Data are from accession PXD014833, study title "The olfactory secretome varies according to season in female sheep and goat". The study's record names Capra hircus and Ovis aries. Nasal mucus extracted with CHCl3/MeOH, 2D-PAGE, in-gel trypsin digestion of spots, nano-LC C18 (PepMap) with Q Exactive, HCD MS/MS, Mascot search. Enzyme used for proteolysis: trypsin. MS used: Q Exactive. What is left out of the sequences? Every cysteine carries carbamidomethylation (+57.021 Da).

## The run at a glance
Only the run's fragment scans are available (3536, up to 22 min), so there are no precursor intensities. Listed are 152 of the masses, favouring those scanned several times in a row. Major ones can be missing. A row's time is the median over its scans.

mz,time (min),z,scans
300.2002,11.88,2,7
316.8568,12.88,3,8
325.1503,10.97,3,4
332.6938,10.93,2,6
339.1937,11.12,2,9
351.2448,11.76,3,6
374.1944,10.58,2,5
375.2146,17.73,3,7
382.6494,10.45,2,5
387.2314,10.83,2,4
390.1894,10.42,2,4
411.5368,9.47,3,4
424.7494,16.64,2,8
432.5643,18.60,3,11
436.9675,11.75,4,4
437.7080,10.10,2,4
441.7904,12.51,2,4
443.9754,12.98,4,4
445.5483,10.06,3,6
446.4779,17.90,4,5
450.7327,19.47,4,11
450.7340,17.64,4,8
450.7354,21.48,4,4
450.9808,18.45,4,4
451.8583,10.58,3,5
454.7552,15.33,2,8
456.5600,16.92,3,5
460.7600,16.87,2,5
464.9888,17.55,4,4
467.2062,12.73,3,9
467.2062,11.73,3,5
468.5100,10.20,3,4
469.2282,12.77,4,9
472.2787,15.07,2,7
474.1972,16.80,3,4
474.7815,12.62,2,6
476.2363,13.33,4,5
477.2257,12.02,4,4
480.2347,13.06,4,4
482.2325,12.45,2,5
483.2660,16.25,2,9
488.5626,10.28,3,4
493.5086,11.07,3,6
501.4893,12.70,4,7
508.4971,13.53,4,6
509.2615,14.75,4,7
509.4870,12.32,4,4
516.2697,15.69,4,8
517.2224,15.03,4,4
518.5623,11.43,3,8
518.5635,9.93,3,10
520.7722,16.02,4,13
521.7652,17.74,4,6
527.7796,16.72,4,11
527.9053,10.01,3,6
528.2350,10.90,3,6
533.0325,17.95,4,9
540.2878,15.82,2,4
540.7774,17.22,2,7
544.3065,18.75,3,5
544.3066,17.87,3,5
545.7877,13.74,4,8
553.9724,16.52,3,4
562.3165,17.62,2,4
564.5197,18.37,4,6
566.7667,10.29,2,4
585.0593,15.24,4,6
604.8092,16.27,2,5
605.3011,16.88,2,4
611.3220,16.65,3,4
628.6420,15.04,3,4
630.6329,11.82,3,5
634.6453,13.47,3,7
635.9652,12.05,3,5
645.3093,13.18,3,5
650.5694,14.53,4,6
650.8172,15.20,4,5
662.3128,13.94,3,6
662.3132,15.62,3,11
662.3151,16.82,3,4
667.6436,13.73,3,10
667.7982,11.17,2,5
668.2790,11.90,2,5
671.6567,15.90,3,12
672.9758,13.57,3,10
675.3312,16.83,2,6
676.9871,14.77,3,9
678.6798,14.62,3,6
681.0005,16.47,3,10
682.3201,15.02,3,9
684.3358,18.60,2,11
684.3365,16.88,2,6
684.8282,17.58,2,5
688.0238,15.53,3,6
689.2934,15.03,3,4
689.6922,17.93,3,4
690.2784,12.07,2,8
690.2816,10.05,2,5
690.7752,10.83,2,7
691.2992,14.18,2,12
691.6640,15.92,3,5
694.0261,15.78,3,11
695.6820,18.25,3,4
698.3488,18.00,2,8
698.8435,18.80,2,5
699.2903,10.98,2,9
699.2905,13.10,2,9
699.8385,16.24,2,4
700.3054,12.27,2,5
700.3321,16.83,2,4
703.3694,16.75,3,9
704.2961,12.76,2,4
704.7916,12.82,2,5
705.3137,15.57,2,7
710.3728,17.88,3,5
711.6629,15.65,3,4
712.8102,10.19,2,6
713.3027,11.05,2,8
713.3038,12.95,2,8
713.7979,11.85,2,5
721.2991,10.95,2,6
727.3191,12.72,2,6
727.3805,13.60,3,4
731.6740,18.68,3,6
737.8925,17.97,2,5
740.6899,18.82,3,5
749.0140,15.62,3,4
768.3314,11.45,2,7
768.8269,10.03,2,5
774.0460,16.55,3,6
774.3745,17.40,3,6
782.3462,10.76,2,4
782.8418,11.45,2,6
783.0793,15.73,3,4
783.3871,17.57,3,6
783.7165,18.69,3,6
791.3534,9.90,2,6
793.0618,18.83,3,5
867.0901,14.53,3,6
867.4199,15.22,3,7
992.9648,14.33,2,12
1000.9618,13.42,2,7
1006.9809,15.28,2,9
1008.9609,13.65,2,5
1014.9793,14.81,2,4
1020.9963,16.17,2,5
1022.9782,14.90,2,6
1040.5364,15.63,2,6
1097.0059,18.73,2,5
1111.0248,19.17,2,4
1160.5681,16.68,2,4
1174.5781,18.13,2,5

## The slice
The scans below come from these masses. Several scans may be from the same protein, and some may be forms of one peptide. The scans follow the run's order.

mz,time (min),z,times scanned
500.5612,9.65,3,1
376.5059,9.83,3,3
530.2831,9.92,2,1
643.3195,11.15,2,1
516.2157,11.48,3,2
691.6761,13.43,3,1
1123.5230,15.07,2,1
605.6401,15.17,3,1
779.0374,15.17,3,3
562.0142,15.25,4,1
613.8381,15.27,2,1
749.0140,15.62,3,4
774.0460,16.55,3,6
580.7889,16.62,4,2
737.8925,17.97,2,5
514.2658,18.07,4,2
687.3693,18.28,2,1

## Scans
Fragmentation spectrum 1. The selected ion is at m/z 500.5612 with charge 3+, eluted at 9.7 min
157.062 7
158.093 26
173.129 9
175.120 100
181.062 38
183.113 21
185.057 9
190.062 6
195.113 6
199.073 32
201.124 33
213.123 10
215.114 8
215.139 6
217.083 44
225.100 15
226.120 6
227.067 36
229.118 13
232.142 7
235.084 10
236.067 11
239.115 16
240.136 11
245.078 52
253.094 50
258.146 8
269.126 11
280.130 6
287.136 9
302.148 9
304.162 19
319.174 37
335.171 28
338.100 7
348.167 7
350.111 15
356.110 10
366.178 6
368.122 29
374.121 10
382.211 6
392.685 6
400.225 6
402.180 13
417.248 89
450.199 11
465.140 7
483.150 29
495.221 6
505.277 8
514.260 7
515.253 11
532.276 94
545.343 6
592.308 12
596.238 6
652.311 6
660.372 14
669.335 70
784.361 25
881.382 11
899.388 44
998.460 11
Fragment matches:
m/z 175.120: y1
m/z 304.162: y2
m/z 417.248: y3
m/z 532.276: y4
m/z 669.335: y5
m/z 335.171: y5²⁺
m/z 784.361: y6
m/z 392.685: y6²⁺
m/z 899.388: y7
m/z 450.199: y7²⁺
m/z 998.460: y8
m/z 258.146: b2
m/z 158.093: y1-NH3
m/z 287.136: y2-NH3
m/z 400.225: y3-NH3
m/z 514.260: y4-H2O
m/z 515.253: y4-NH3
m/z 652.311: y5-NH3
m/z 881.382: y7-H2O
m/z 240.136: b2-H2O
m/z 201.124: EV-CO internal
m/z 217.083: ED-CO internal
m/z 225.100: DH-CO internal
m/z 227.067: ED-H2O internal
m/z 229.118: EV internal
m/z 245.078: ED internal
m/z 253.094: DH internal
m/z 356.110: EDE-H2O internal
m/z 366.178: HDL internal
m/z 368.122: DDH internal
m/z 374.121: EDE internal
m/z 483.150: DDHD internal
m/z 495.221: HDLE internal
Plausible peptides:
- KEDEVDDHDLER - 99%

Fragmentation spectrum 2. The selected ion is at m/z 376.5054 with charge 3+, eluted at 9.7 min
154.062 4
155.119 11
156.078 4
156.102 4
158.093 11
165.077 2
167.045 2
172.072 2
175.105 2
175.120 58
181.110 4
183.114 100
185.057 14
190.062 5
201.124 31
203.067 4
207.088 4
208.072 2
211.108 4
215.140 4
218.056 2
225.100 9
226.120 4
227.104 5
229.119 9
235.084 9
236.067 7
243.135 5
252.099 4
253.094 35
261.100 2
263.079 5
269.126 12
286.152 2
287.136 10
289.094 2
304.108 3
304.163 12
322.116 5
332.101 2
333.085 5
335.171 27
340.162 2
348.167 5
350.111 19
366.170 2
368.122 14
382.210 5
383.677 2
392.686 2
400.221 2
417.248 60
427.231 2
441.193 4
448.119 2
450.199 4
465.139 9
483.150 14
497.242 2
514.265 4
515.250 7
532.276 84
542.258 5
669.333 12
Relative to scan 1, this peptide measures about 372.17 Da lighter. Shared peaks include that scan's y1, y2, y3, y4, y5, y5²⁺, y6²⁺ and y7²⁺.
Fragment matches:
m/z 175.120: y1
m/z 304.163: y2
m/z 417.248: y3
m/z 532.276: y4
m/z 669.333: y5
m/z 335.171: y5²⁺
m/z 392.686: y6²⁺
m/z 450.199: y7²⁺
m/z 229.119: b2
m/z 158.093: y1-NH3
m/z 286.152: y2-H2O
m/z 287.136: y2-NH3
m/z 400.221: y3-NH3
m/z 514.265: y4-H2O
m/z 515.250: y4-NH3
m/z 383.677: y6-H2O²⁺
m/z 441.193: y7-H2O²⁺
m/z 211.108: b2-H2O
m/z 201.124: a2
m/z 215.140: LE-CO internal
m/z 225.100: DH-CO internal
m/z 243.135: LE internal
m/z 253.094: DH internal
m/z 368.122: DDH internal
m/z 483.150: DDHD internal
Plausible peptides:
- EVDDHDLER - 99%

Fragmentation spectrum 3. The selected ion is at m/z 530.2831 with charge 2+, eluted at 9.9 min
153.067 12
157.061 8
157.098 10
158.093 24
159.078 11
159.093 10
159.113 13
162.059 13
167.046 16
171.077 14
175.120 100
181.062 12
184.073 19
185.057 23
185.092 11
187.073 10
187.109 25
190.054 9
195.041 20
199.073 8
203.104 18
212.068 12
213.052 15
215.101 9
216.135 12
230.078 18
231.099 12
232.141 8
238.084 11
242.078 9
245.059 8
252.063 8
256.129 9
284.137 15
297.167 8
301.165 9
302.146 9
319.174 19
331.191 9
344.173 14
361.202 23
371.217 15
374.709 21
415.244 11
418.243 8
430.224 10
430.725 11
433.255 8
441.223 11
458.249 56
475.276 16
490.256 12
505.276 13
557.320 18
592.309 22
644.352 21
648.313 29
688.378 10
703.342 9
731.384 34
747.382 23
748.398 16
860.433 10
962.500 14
Fragment matches:
m/z 175.120: y1
m/z 361.202: y2
m/z 648.313: y5
m/z 747.382: y6
m/z 962.500: y8
m/z 185.092: b2
m/z 158.093: y1-NH3
m/z 344.173: y2-NH3
m/z 157.098: a2
m/z 159.093: imm(W)
Plausible peptides:
- PSKVTGEWR - 99%

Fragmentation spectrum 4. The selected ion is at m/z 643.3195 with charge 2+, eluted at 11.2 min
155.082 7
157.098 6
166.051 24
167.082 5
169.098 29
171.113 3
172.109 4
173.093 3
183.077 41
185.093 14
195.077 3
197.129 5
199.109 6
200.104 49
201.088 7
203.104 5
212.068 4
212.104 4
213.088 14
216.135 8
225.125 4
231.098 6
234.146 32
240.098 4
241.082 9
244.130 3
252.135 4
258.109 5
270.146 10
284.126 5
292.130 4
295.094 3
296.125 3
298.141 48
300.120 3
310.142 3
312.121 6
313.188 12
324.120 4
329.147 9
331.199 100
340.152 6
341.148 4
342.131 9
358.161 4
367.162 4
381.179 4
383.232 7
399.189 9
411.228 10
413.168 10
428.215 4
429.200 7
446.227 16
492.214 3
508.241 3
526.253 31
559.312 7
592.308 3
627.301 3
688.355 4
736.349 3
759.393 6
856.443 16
Fragment matches:
m/z 234.146: y2
m/z 331.199: y3
m/z 446.227: y4
m/z 559.312: y5
m/z 688.355: y6
m/z 759.393: y7
m/z 856.443: y8
m/z 200.104: b2
m/z 329.147: b3
m/z 216.135: y2-H2O
m/z 313.188: y3-H2O
m/z 428.215: y4-H2O
m/z 429.200: y4-NH3
m/z 183.077: b2-NH3
m/z 312.121: b3-NH3
m/z 413.168: b4-NH3
m/z 172.109: a2
m/z 157.098: PS-CO internal
m/z 167.082: PS-H2O internal
m/z 169.098: PA internal
m/z 171.113: TP-CO internal
m/z 173.093: AE-CO internal
m/z 185.093: PS internal
m/z 199.109: TP internal
m/z 201.088: AE internal
m/z 203.104: ET-CO internal
m/z 213.088: DP internal
m/z 231.098: ET internal
m/z 240.098: QE-H2O internal
m/z 252.135: TPA-H2O internal
m/z 258.109: QE internal
m/z 270.146: TPA internal
m/z 298.141: PAE internal
m/z 300.120: DPS internal
m/z 340.152: EID-H2O internal
m/z 358.161: EID internal
m/z 399.189: ETPA internal
m/z 411.228: PAEI internal
m/z 526.253: PAEID internal
Plausible peptides:
- AQETPAEIDPSK - 99%

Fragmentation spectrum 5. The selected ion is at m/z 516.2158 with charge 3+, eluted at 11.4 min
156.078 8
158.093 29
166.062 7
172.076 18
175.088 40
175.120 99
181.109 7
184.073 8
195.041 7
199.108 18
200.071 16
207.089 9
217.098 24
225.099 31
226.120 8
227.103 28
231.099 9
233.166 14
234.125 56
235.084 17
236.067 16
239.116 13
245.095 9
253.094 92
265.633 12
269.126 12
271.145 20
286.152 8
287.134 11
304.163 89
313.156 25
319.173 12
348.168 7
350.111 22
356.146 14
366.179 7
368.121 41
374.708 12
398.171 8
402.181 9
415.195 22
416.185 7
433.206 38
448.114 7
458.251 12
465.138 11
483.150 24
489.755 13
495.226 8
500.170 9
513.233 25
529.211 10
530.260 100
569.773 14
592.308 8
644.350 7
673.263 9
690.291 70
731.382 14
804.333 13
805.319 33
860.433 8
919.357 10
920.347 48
Fragment matches:
m/z 175.120: y1
m/z 304.163: y2
m/z 433.206: y3
m/z 530.260: y4
m/z 265.633: y4²⁺
m/z 690.291: y5
m/z 804.333: y6
m/z 919.357: y7
m/z 158.093: y1-NH3
m/z 286.152: y2-H2O
m/z 287.134: y2-NH3
m/z 415.195: y3-H2O
m/z 513.233: y4-NH3
m/z 673.263: y5-NH3
m/z 245.095: b2-NH3
m/z 234.125: a2
m/z 199.108: PE-CO internal
m/z 225.099: DH-CO internal
m/z 227.103: PE internal
m/z 253.094: DH internal
m/z 356.146: PEE internal
m/z 366.179: IDH internal
m/z 368.121: DHD internal
Plausible peptides:
- NFIDHDNCPEER isolated at M+1 - 90%

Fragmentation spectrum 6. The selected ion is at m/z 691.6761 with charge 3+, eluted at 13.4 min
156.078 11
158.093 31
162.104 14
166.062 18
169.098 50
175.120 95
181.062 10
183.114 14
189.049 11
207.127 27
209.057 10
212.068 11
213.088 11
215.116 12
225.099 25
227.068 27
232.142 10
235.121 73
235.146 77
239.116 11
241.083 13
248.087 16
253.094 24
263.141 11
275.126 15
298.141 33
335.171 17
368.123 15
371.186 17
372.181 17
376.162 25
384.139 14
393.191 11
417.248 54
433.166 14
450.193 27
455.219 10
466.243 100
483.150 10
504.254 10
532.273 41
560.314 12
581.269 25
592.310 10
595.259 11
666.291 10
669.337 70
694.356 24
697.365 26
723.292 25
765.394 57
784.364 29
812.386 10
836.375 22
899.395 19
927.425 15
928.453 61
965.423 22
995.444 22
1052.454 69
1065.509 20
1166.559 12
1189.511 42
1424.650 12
Fragment matches:
m/z 175.120: y1
m/z 232.142: y2
m/z 466.243: y4
m/z 581.269: y5
m/z 694.356: y6
m/z 765.394: y7
m/z 928.453: y8
m/z 1065.509: y9
m/z 1166.559: y10
m/z 1424.650: y12
m/z 263.141: b2
m/z 504.254: b9²⁺
m/z 158.093: y1-NH3
m/z 215.116: y2-NH3
m/z 235.146: a2
Plausible peptides:
- YVSGLKEETHYAIDYAGR isolated at M+1 - 99%

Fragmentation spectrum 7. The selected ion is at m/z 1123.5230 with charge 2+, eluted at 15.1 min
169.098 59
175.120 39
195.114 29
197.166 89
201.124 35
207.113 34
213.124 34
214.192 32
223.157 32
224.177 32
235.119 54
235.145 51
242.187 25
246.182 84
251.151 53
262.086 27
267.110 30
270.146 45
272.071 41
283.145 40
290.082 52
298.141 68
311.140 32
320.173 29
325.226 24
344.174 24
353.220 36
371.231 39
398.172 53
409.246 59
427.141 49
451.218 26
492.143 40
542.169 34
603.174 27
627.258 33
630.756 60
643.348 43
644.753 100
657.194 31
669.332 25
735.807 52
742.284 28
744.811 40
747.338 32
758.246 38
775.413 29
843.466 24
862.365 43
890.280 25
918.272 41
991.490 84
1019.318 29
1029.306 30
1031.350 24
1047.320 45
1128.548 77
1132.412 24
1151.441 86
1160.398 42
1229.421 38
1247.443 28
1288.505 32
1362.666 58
Fragment matches:
m/z 246.182: y2
m/z 409.246: y3
m/z 643.348: y5
m/z 843.466: y7
m/z 242.187: b2
m/z 371.231: b3
m/z 747.338: b6
m/z 862.365: b7
m/z 1151.441: b9
m/z 1288.505: b10
m/z 644.753: b10²⁺
m/z 744.811: b12²⁺
m/z 224.177: b2-H2O
m/z 353.220: b3-H2O
m/z 735.807: b12-H2O²⁺
m/z 214.192: a2
m/z 398.172: SFY internal
m/z 427.141: CEH internal
m/z 492.143: CTDD internal
m/z 542.169: DCEH internal
Plausible peptides:
- KIECTDDCEHLSISFYVK isolated at M+2 - 99%

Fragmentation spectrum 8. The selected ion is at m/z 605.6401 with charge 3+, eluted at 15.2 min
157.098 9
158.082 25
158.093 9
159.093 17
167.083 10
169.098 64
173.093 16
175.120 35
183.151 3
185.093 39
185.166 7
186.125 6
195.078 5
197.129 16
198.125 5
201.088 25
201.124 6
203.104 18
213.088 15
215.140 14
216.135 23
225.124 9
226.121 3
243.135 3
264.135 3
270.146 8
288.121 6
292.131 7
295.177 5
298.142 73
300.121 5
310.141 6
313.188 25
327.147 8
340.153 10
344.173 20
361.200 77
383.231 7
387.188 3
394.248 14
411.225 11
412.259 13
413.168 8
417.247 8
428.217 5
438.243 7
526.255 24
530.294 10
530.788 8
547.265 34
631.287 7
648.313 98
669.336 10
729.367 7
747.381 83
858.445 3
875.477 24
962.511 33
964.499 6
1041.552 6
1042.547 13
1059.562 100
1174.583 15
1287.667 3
Against scan 3, the neutral mass is about 755.35 Da heavier. Recurring here: scan 3's y1, y2, y5, y6 and y8.
Fragment matches:
m/z 175.120: y1
m/z 361.200: y2
m/z 547.265: y4
m/z 648.313: y5
m/z 747.381: y6
m/z 875.477: y7
m/z 438.243: y7²⁺
m/z 962.511: y8
m/z 1059.562: y9
m/z 1174.583: y10
m/z 1287.667: y11
m/z 158.093: y1-NH3
m/z 344.173: y2-NH3
m/z 631.287: y5-NH3
m/z 729.367: y6-H2O
m/z 858.445: y7-NH3
m/z 1041.552: y9-H2O
m/z 213.088: b2-H2O
m/z 310.141: b3-H2O
m/z 526.255: b10-NH3²⁺
m/z 203.104: a2
m/z 157.098: PS-CO internal
m/z 167.083: PS-H2O internal
m/z 169.098: PA internal
m/z 173.093: AE-CO internal
m/z 185.093: PS internal
m/z 198.125: SK-H2O internal
m/z 201.088: AE internal
m/z 201.124: VT internal
m/z 215.140: EI-CO internal
m/z 216.135: SK internal
m/z 225.124: EI-H2O internal
m/z 243.135: EI internal
m/z 270.146: TPA internal
m/z 288.121: TGE internal
m/z 295.177: PSK-H2O internal
m/z 298.142: PAE internal
m/z 300.121: DPS internal
m/z 313.188: PSK internal
m/z 387.188: VTGE internal
m/z 411.225: PAEI internal
m/z 412.259: PSKV internal
m/z 428.217: DPSK internal
m/z 159.093: imm(W)
Plausible peptides:
- ETPAEIDPSKVTGEWR - 99%

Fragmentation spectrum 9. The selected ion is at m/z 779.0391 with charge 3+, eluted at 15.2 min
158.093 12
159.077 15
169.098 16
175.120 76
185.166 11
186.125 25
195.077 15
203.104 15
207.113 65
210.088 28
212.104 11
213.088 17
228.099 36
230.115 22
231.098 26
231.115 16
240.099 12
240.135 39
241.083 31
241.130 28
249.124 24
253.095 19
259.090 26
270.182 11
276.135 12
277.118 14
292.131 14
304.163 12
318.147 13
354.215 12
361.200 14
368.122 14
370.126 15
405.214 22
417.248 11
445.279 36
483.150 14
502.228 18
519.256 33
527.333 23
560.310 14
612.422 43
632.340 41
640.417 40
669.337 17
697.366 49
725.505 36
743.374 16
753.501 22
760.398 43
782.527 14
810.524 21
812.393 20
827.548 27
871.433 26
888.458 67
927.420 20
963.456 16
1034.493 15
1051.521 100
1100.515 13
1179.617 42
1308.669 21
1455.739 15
Fragment matches:
m/z 175.120: y1
m/z 304.163: y2
m/z 405.214: y3
m/z 519.256: y4
m/z 632.340: y5
m/z 760.398: y6
m/z 888.458: y7
m/z 1051.521: y8
m/z 1179.617: y9
m/z 159.077: b2
m/z 158.093: y1-NH3
m/z 502.228: y4-NH3
m/z 743.374: y6-NH3
m/z 871.433: y7-NH3
m/z 1034.493: y8-NH3
m/z 228.099: b3-H2O
Plausible peptides:
- GTSFTQEEFQKYQQLNTER isolated at M+1 - 55%
- GTSFTQEEFQ[+0.9840]KYQQLNTER - 30%

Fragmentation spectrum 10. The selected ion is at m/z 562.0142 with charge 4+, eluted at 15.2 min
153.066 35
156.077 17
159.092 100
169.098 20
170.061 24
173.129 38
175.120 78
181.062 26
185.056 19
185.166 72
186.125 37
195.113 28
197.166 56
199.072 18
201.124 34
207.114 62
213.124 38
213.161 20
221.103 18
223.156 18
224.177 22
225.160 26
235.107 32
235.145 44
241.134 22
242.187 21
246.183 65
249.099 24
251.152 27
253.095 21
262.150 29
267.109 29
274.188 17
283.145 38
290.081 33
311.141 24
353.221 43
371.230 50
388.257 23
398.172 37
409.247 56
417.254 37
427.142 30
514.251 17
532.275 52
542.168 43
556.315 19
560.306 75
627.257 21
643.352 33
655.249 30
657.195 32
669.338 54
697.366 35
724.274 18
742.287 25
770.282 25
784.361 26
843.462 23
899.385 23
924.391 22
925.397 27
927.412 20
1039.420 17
Fragment matches:
m/z 246.183: y2
m/z 409.247: y3
m/z 556.315: y4
m/z 643.352: y5
m/z 843.462: y7
m/z 242.187: b2
m/z 371.230: b3
m/z 224.177: b2-H2O
m/z 225.160: b2-NH3
m/z 353.221: b3-H2O
Plausible peptides:
- KIECTDDCEHLSISFYVK isolated at M+1 - 90%

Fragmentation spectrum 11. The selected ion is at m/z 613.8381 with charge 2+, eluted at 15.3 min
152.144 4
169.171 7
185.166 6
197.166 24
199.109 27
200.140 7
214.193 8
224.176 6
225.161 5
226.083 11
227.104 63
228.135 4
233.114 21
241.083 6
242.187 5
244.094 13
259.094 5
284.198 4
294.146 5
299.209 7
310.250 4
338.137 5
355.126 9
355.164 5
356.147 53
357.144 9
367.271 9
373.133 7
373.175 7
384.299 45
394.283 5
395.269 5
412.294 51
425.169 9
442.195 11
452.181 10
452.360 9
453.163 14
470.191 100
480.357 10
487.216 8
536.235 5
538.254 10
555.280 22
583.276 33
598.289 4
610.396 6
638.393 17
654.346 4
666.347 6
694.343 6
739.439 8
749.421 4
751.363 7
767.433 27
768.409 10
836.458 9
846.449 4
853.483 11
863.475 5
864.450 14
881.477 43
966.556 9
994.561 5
Fragment matches:
m/z 233.114: y2
m/z 242.187: b2
m/z 299.209: b3
m/z 412.294: b4
m/z 638.393: b6
m/z 767.433: b7
m/z 881.477: b8
m/z 994.561: b9
m/z 224.176: b2-H2O
m/z 225.161: b2-NH3
m/z 394.283: b4-H2O
m/z 395.269: b4-NH3
m/z 749.421: b7-H2O
m/z 864.450: b8-NH3
m/z 214.193: a2
m/z 384.299: a4
m/z 610.396: a6
m/z 739.439: a7
m/z 853.483: a8
m/z 284.198: LGI internal
m/z 338.137: PEE-H2O internal
m/z 356.147: PEE internal
m/z 470.191: PEEN internal
m/z 583.276: PEENI internal
Plausible peptides:
- KLGIPEENIVD - 99%

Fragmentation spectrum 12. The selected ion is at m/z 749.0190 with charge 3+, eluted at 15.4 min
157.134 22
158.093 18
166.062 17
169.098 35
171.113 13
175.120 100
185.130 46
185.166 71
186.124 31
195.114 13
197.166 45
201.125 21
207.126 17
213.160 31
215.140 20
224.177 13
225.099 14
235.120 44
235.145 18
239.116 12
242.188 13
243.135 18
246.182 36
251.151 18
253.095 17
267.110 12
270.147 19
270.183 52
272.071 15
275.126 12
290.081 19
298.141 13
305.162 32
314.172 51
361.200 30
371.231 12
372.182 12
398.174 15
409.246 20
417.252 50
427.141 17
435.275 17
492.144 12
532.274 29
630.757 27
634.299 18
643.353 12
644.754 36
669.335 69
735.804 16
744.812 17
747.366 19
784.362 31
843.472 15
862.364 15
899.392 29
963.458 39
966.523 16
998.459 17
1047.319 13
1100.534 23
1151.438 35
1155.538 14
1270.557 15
Fragment matches:
m/z 246.182: y2
m/z 409.246: y3
m/z 643.353: y5
m/z 843.472: y7
m/z 242.188: b2
m/z 371.231: b3
m/z 862.364: b7
m/z 1151.438: b9
m/z 644.754: b10²⁺
m/z 744.812: b12²⁺
m/z 270.147: y4-NH3²⁺
m/z 224.177: b2-H2O
m/z 735.804: b12-H2O²⁺
Plausible peptides:
- KIECTDDCEHLSISFYVK isolated at M+1 - 99%

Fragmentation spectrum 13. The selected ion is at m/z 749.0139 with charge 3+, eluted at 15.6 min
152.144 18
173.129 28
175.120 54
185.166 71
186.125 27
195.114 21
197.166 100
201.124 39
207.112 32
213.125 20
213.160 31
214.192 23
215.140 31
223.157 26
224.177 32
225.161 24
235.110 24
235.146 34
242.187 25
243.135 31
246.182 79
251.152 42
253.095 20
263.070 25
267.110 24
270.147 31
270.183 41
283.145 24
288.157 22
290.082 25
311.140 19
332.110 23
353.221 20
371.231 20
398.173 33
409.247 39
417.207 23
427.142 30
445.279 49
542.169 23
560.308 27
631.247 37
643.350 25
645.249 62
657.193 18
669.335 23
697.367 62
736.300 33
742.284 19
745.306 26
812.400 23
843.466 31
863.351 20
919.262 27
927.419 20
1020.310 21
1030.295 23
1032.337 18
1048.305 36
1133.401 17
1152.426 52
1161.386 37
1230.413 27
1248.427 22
Fragment matches:
m/z 246.182: y2
m/z 409.247: y3
m/z 643.350: y5
m/z 843.466: y7
m/z 242.187: b2
m/z 371.231: b3
m/z 270.147: y4-NH3²⁺
m/z 224.177: b2-H2O
m/z 225.161: b2-NH3
m/z 353.221: b3-H2O
m/z 736.300: b12-NH3²⁺
m/z 214.192: a2
Plausible peptides:
- KIECTDDCEHLSISFYVK isolated at M+1 - 75%

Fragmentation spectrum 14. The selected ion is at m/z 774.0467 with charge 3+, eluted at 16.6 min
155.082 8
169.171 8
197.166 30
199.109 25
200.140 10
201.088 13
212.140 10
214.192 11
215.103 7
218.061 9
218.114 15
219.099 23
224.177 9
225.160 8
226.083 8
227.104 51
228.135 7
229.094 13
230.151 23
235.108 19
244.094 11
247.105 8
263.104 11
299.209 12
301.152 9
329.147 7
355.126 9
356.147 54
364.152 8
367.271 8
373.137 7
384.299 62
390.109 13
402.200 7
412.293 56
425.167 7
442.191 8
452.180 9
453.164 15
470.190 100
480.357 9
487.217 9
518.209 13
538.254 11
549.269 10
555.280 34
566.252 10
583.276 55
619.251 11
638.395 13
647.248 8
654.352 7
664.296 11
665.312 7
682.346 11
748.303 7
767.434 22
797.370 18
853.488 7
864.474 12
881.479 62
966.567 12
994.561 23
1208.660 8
Fragment matches:
m/z 218.114: y2
m/z 299.209: b3
m/z 412.293: b4
m/z 638.395: b6
m/z 767.434: b7
m/z 881.479: b8
m/z 994.561: b9
m/z 1208.660: b11
m/z 201.088: y2-NH3
m/z 329.147: y3-NH3
m/z 224.177: b2-H2O
m/z 225.160: b2-NH3
m/z 214.192: a2
m/z 384.299: a4
m/z 853.488: a8
m/z 966.567: a9
m/z 301.152: KGD internal
m/z 355.126: EEN-H2O internal
m/z 356.147: PEE internal
m/z 364.152: DFT internal
m/z 373.137: EEN internal
m/z 390.109: GDGC internal
m/z 402.200: TKGD internal
m/z 470.190: PEEN internal
m/z 583.276: PEENI internal
m/z 682.346: PEENIV internal
Plausible peptides:
- KLGIPEENIVDFTKGDGCQAQ isolated at M+1 - 70%
- KLGIPEENIVDFTKGDGCQAQ[+0.9840] - 10%

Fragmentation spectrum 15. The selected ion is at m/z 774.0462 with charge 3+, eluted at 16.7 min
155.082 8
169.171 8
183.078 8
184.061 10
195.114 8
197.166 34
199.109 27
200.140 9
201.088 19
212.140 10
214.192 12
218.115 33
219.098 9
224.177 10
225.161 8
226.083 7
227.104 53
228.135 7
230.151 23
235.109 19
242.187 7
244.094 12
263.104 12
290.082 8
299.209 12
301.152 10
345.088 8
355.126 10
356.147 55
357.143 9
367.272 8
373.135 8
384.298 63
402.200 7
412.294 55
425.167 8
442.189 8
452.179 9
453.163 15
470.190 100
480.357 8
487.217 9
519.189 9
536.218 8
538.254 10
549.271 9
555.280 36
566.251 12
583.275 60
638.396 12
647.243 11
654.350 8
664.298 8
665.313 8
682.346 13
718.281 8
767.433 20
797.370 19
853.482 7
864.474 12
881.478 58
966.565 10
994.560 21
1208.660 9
Fragment matches:
m/z 218.115: y2
m/z 242.187: b2
m/z 299.209: b3
m/z 412.294: b4
m/z 638.396: b6
m/z 767.433: b7
m/z 881.478: b8
m/z 994.560: b9
m/z 1208.660: b11
m/z 201.088: y2-NH3
m/z 224.177: b2-H2O
m/z 225.161: b2-NH3
m/z 214.192: a2
m/z 384.298: a4
m/z 853.482: a8
m/z 966.565: a9
m/z 301.152: KGD internal
m/z 355.126: EEN-H2O internal
m/z 356.147: PEE internal
m/z 373.135: EEN internal
m/z 402.200: TKGD internal
m/z 470.190: PEEN internal
m/z 583.275: PEENI internal
m/z 682.346: PEENIV internal
Plausible peptides:
- KLGIPEENIVDFTKGDGCQAQ isolated at M+1 - 75%
- KLGIPEENIVDFTKGDGCQ[+0.9840]AQ - 5%
- KLGIPEENIVDFTKGDGCQAQ[+0.9840] - 5%

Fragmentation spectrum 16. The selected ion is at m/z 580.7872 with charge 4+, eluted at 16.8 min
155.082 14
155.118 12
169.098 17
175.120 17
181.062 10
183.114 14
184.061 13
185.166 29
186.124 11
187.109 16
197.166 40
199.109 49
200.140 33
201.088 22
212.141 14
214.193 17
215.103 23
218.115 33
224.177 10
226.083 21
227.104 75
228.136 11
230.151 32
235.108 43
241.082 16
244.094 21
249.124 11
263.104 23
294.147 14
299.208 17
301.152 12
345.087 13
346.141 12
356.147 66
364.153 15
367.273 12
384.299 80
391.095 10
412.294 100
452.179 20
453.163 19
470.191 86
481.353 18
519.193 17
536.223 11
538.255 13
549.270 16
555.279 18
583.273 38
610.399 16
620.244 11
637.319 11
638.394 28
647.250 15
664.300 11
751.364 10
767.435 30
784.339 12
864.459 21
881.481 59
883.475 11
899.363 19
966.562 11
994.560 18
Fragment matches:
m/z 218.115: y2
m/z 299.208: b3
m/z 412.294: b4
m/z 638.394: b6
m/z 767.435: b7
m/z 881.481: b8
m/z 994.560: b9
m/z 201.088: y2-NH3
m/z 224.177: b2-H2O
m/z 864.459: b8-NH3
m/z 214.193: a2
m/z 384.299: a4
m/z 610.399: a6
m/z 966.562: a9
m/z 301.152: KGD internal
m/z 346.141: DFT-H2O internal
m/z 356.147: PEE internal
m/z 364.153: DFT internal
m/z 470.191: PEEN internal
m/z 583.273: PEENI internal
Plausible peptides:
- KLGIPEENIVDFTKGDGCQAQ isolated at M+1 - 85%
- KLGIPEENIVDFTKGDGCQ[+0.9840]AQ - 5%

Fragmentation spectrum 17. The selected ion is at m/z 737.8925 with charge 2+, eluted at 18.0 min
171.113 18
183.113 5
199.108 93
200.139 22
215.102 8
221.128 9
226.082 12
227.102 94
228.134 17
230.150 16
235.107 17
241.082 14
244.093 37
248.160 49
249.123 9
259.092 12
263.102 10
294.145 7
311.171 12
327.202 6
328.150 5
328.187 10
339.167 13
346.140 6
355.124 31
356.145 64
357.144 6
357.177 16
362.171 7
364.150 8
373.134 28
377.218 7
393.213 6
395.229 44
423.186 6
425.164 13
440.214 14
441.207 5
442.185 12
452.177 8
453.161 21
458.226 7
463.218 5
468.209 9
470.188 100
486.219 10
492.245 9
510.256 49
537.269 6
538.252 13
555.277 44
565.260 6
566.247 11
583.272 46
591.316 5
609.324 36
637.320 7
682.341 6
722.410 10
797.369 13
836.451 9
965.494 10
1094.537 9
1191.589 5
Fragment matches:
m/z 248.160: y2
m/z 395.229: y3
m/z 510.256: y4
m/z 609.324: y5
m/z 722.410: y6
m/z 836.451: y7
m/z 965.494: y8
m/z 1094.537: y9
m/z 1191.589: y10
m/z 171.113: b2
m/z 230.150: y2-H2O
m/z 377.218: y3-H2O
m/z 492.245: y4-H2O
m/z 591.316: y5-H2O
m/z 327.202: NIV internal
m/z 328.187: IVD internal
m/z 339.167: ENI-H2O internal
m/z 346.140: DFT-H2O internal
m/z 355.124: EEN-H2O internal
m/z 356.145: PEE internal
m/z 357.177: ENI internal
m/z 362.171: VDF internal
m/z 364.150: DFT internal
m/z 373.134: EEN internal
m/z 463.218: VDFT internal
m/z 470.188: PEEN internal
m/z 486.219: EENI internal
m/z 583.272: PEENI internal
m/z 682.341: PEENIV internal
Plausible peptides:
- LGIPEENIVDFTK - 99%

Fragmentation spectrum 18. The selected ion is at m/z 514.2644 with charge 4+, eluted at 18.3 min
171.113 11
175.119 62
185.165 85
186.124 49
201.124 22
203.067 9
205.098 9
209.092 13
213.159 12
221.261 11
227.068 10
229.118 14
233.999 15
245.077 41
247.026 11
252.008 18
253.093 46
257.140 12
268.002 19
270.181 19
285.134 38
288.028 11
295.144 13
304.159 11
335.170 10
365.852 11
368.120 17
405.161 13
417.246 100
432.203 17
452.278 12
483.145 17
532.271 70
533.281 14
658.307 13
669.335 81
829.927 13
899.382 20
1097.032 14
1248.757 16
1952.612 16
Fragment matches:
m/z 175.119: y1
m/z 304.159: y2
m/z 417.246: y3
m/z 532.271: y4
m/z 669.335: y5
m/z 335.170: y5²⁺
m/z 899.382: y7
m/z 213.159: b2
m/z 270.181: b3
m/z 185.165: a2
m/z 171.113: GL internal
m/z 186.124: GK internal
m/z 201.124: EV-CO internal
m/z 227.068: ED-H2O internal
m/z 229.118: EV internal
m/z 245.077: ED internal
m/z 253.093: DH internal
m/z 368.120: DDH internal
m/z 483.145: DDHD internal
Plausible peptides:
- LVGLLGKEDEVDDHDLER isolated at M+2 - 90%

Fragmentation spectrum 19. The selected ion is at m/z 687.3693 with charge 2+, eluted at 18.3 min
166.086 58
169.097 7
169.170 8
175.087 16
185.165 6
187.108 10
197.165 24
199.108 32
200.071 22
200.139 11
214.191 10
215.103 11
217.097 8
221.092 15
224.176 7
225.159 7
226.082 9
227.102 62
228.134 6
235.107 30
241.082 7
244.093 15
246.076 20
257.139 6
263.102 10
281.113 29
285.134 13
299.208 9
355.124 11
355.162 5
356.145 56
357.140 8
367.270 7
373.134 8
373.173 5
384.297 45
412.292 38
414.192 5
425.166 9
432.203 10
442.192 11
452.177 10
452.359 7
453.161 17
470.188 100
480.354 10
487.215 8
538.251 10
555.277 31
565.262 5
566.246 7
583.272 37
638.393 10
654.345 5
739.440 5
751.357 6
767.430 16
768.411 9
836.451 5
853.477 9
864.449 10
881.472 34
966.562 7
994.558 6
Compared with scan 11, this peptide measures about 147.06 Da heavier. Shared peaks include scan 11's b3, b4, b6, b7, b8 and b9.
Fragment matches:
m/z 166.086: y1
m/z 281.113: y2
m/z 299.208: b3
m/z 412.292: b4
m/z 638.393: b6
m/z 767.430: b7
m/z 881.472: b8
m/z 994.558: b9
m/z 263.102: y2-H2O
m/z 224.176: b2-H2O
m/z 225.159: b2-NH3
m/z 864.449: b8-NH3
m/z 214.191: a2
m/z 384.297: a4
m/z 739.440: a7
m/z 853.477: a8
m/z 966.562: a9
m/z 355.124: EEN-H2O internal
m/z 356.145: PEE internal
m/z 373.134: EEN internal
m/z 470.188: PEEN internal
m/z 583.272: PEENI internal
Plausible peptides:
- KLGIPEENIVDF - 99%

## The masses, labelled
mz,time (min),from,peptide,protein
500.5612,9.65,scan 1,KEDEVDDHDLER,Uncharacterized protein (A0AC11D8A9)
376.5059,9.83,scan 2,EVDDHDLER,Uncharacterized protein (A0AC11D8A9)
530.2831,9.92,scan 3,PSKVTGEWR,Uncharacterized protein (A0AC11CDP9)
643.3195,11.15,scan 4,AQETPAEIDPSK,Uncharacterized protein (A0AC11CDP9)
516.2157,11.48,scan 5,NFIDHDNCPEER isolated at M+1,Lipocalin/cytosolic fatty-acid binding domain-containing protein (A0A835ZQH8)
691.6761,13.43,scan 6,YVSGLKEETHYAIDYAGR isolated at M+1,Lipocalin/cytosolic fatty-acid binding domain-containing protein (A0A835ZQH8)
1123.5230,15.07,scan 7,KIECTDDCEHLSISFYVK isolated at M+2,Uncharacterized protein (A0AC11CDP9)
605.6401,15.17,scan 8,ETPAEIDPSKVTGEWR,Uncharacterized protein (A0AC11CDP9)
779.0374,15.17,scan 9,GTSFTQEEFQKYQQLNTER isolated at M+1 (uncertain),Uncharacterized protein (A0AC11CDP9)
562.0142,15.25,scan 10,KIECTDDCEHLSISFYVK isolated at M+1,Uncharacterized protein (A0AC11CDP9)
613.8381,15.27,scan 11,KLGIPEENIVD,Uncharacterized protein (A0AC11D8A9)
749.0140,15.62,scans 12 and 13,KIECTDDCEHLSISFYVK isolated at M+1,Uncharacterized protein (A0AC11CDP9)
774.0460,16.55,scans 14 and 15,KLGIPEENIVDFTKGDGCQAQ isolated at M+1 (uncertain),Uncharacterized protein (A0AC11D8A9)
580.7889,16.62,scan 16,KLGIPEENIVDFTKGDGCQAQ isolated at M+1,Uncharacterized protein (A0AC11D8A9)
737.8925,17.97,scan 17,LGIPEENIVDFTK,Uncharacterized protein (A0AC11D8A9)
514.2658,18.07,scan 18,LVGLLGKEDEVDDHDLER isolated at M+2,Uncharacterized protein (A0AC11D8A9)
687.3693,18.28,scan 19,KLGIPEENIVDF,Uncharacterized protein (A0AC11D8A9)

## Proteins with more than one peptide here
- Scans 1, 2, 11, 14, 15, 16, 17, 18 and 19: 7 peptides of Uncharacterized protein (LOC121818296, A0AC11D8A9, Ovis aries). These scans cover residues 130-147 and 154-174 of its 174 residues.
- Scans 3, 4, 7, 8, 9, 10 and 12: 5 peptides of Uncharacterized protein (LOC101116799, A0AC11CDP9, Ovis aries). These scans cover residues 16-33, 57-74 and 136-154 of its 172 residues. Scan 13 may belong here too.
- Scans 5 and 6: 2 peptides of Lipocalin/cytosolic fatty-acid binding domain-containing protein (JEQ12_019609, A0A835ZQH8, Ovis aries). These scans cover residues 556-573 and 636-647 of its 1234 residues.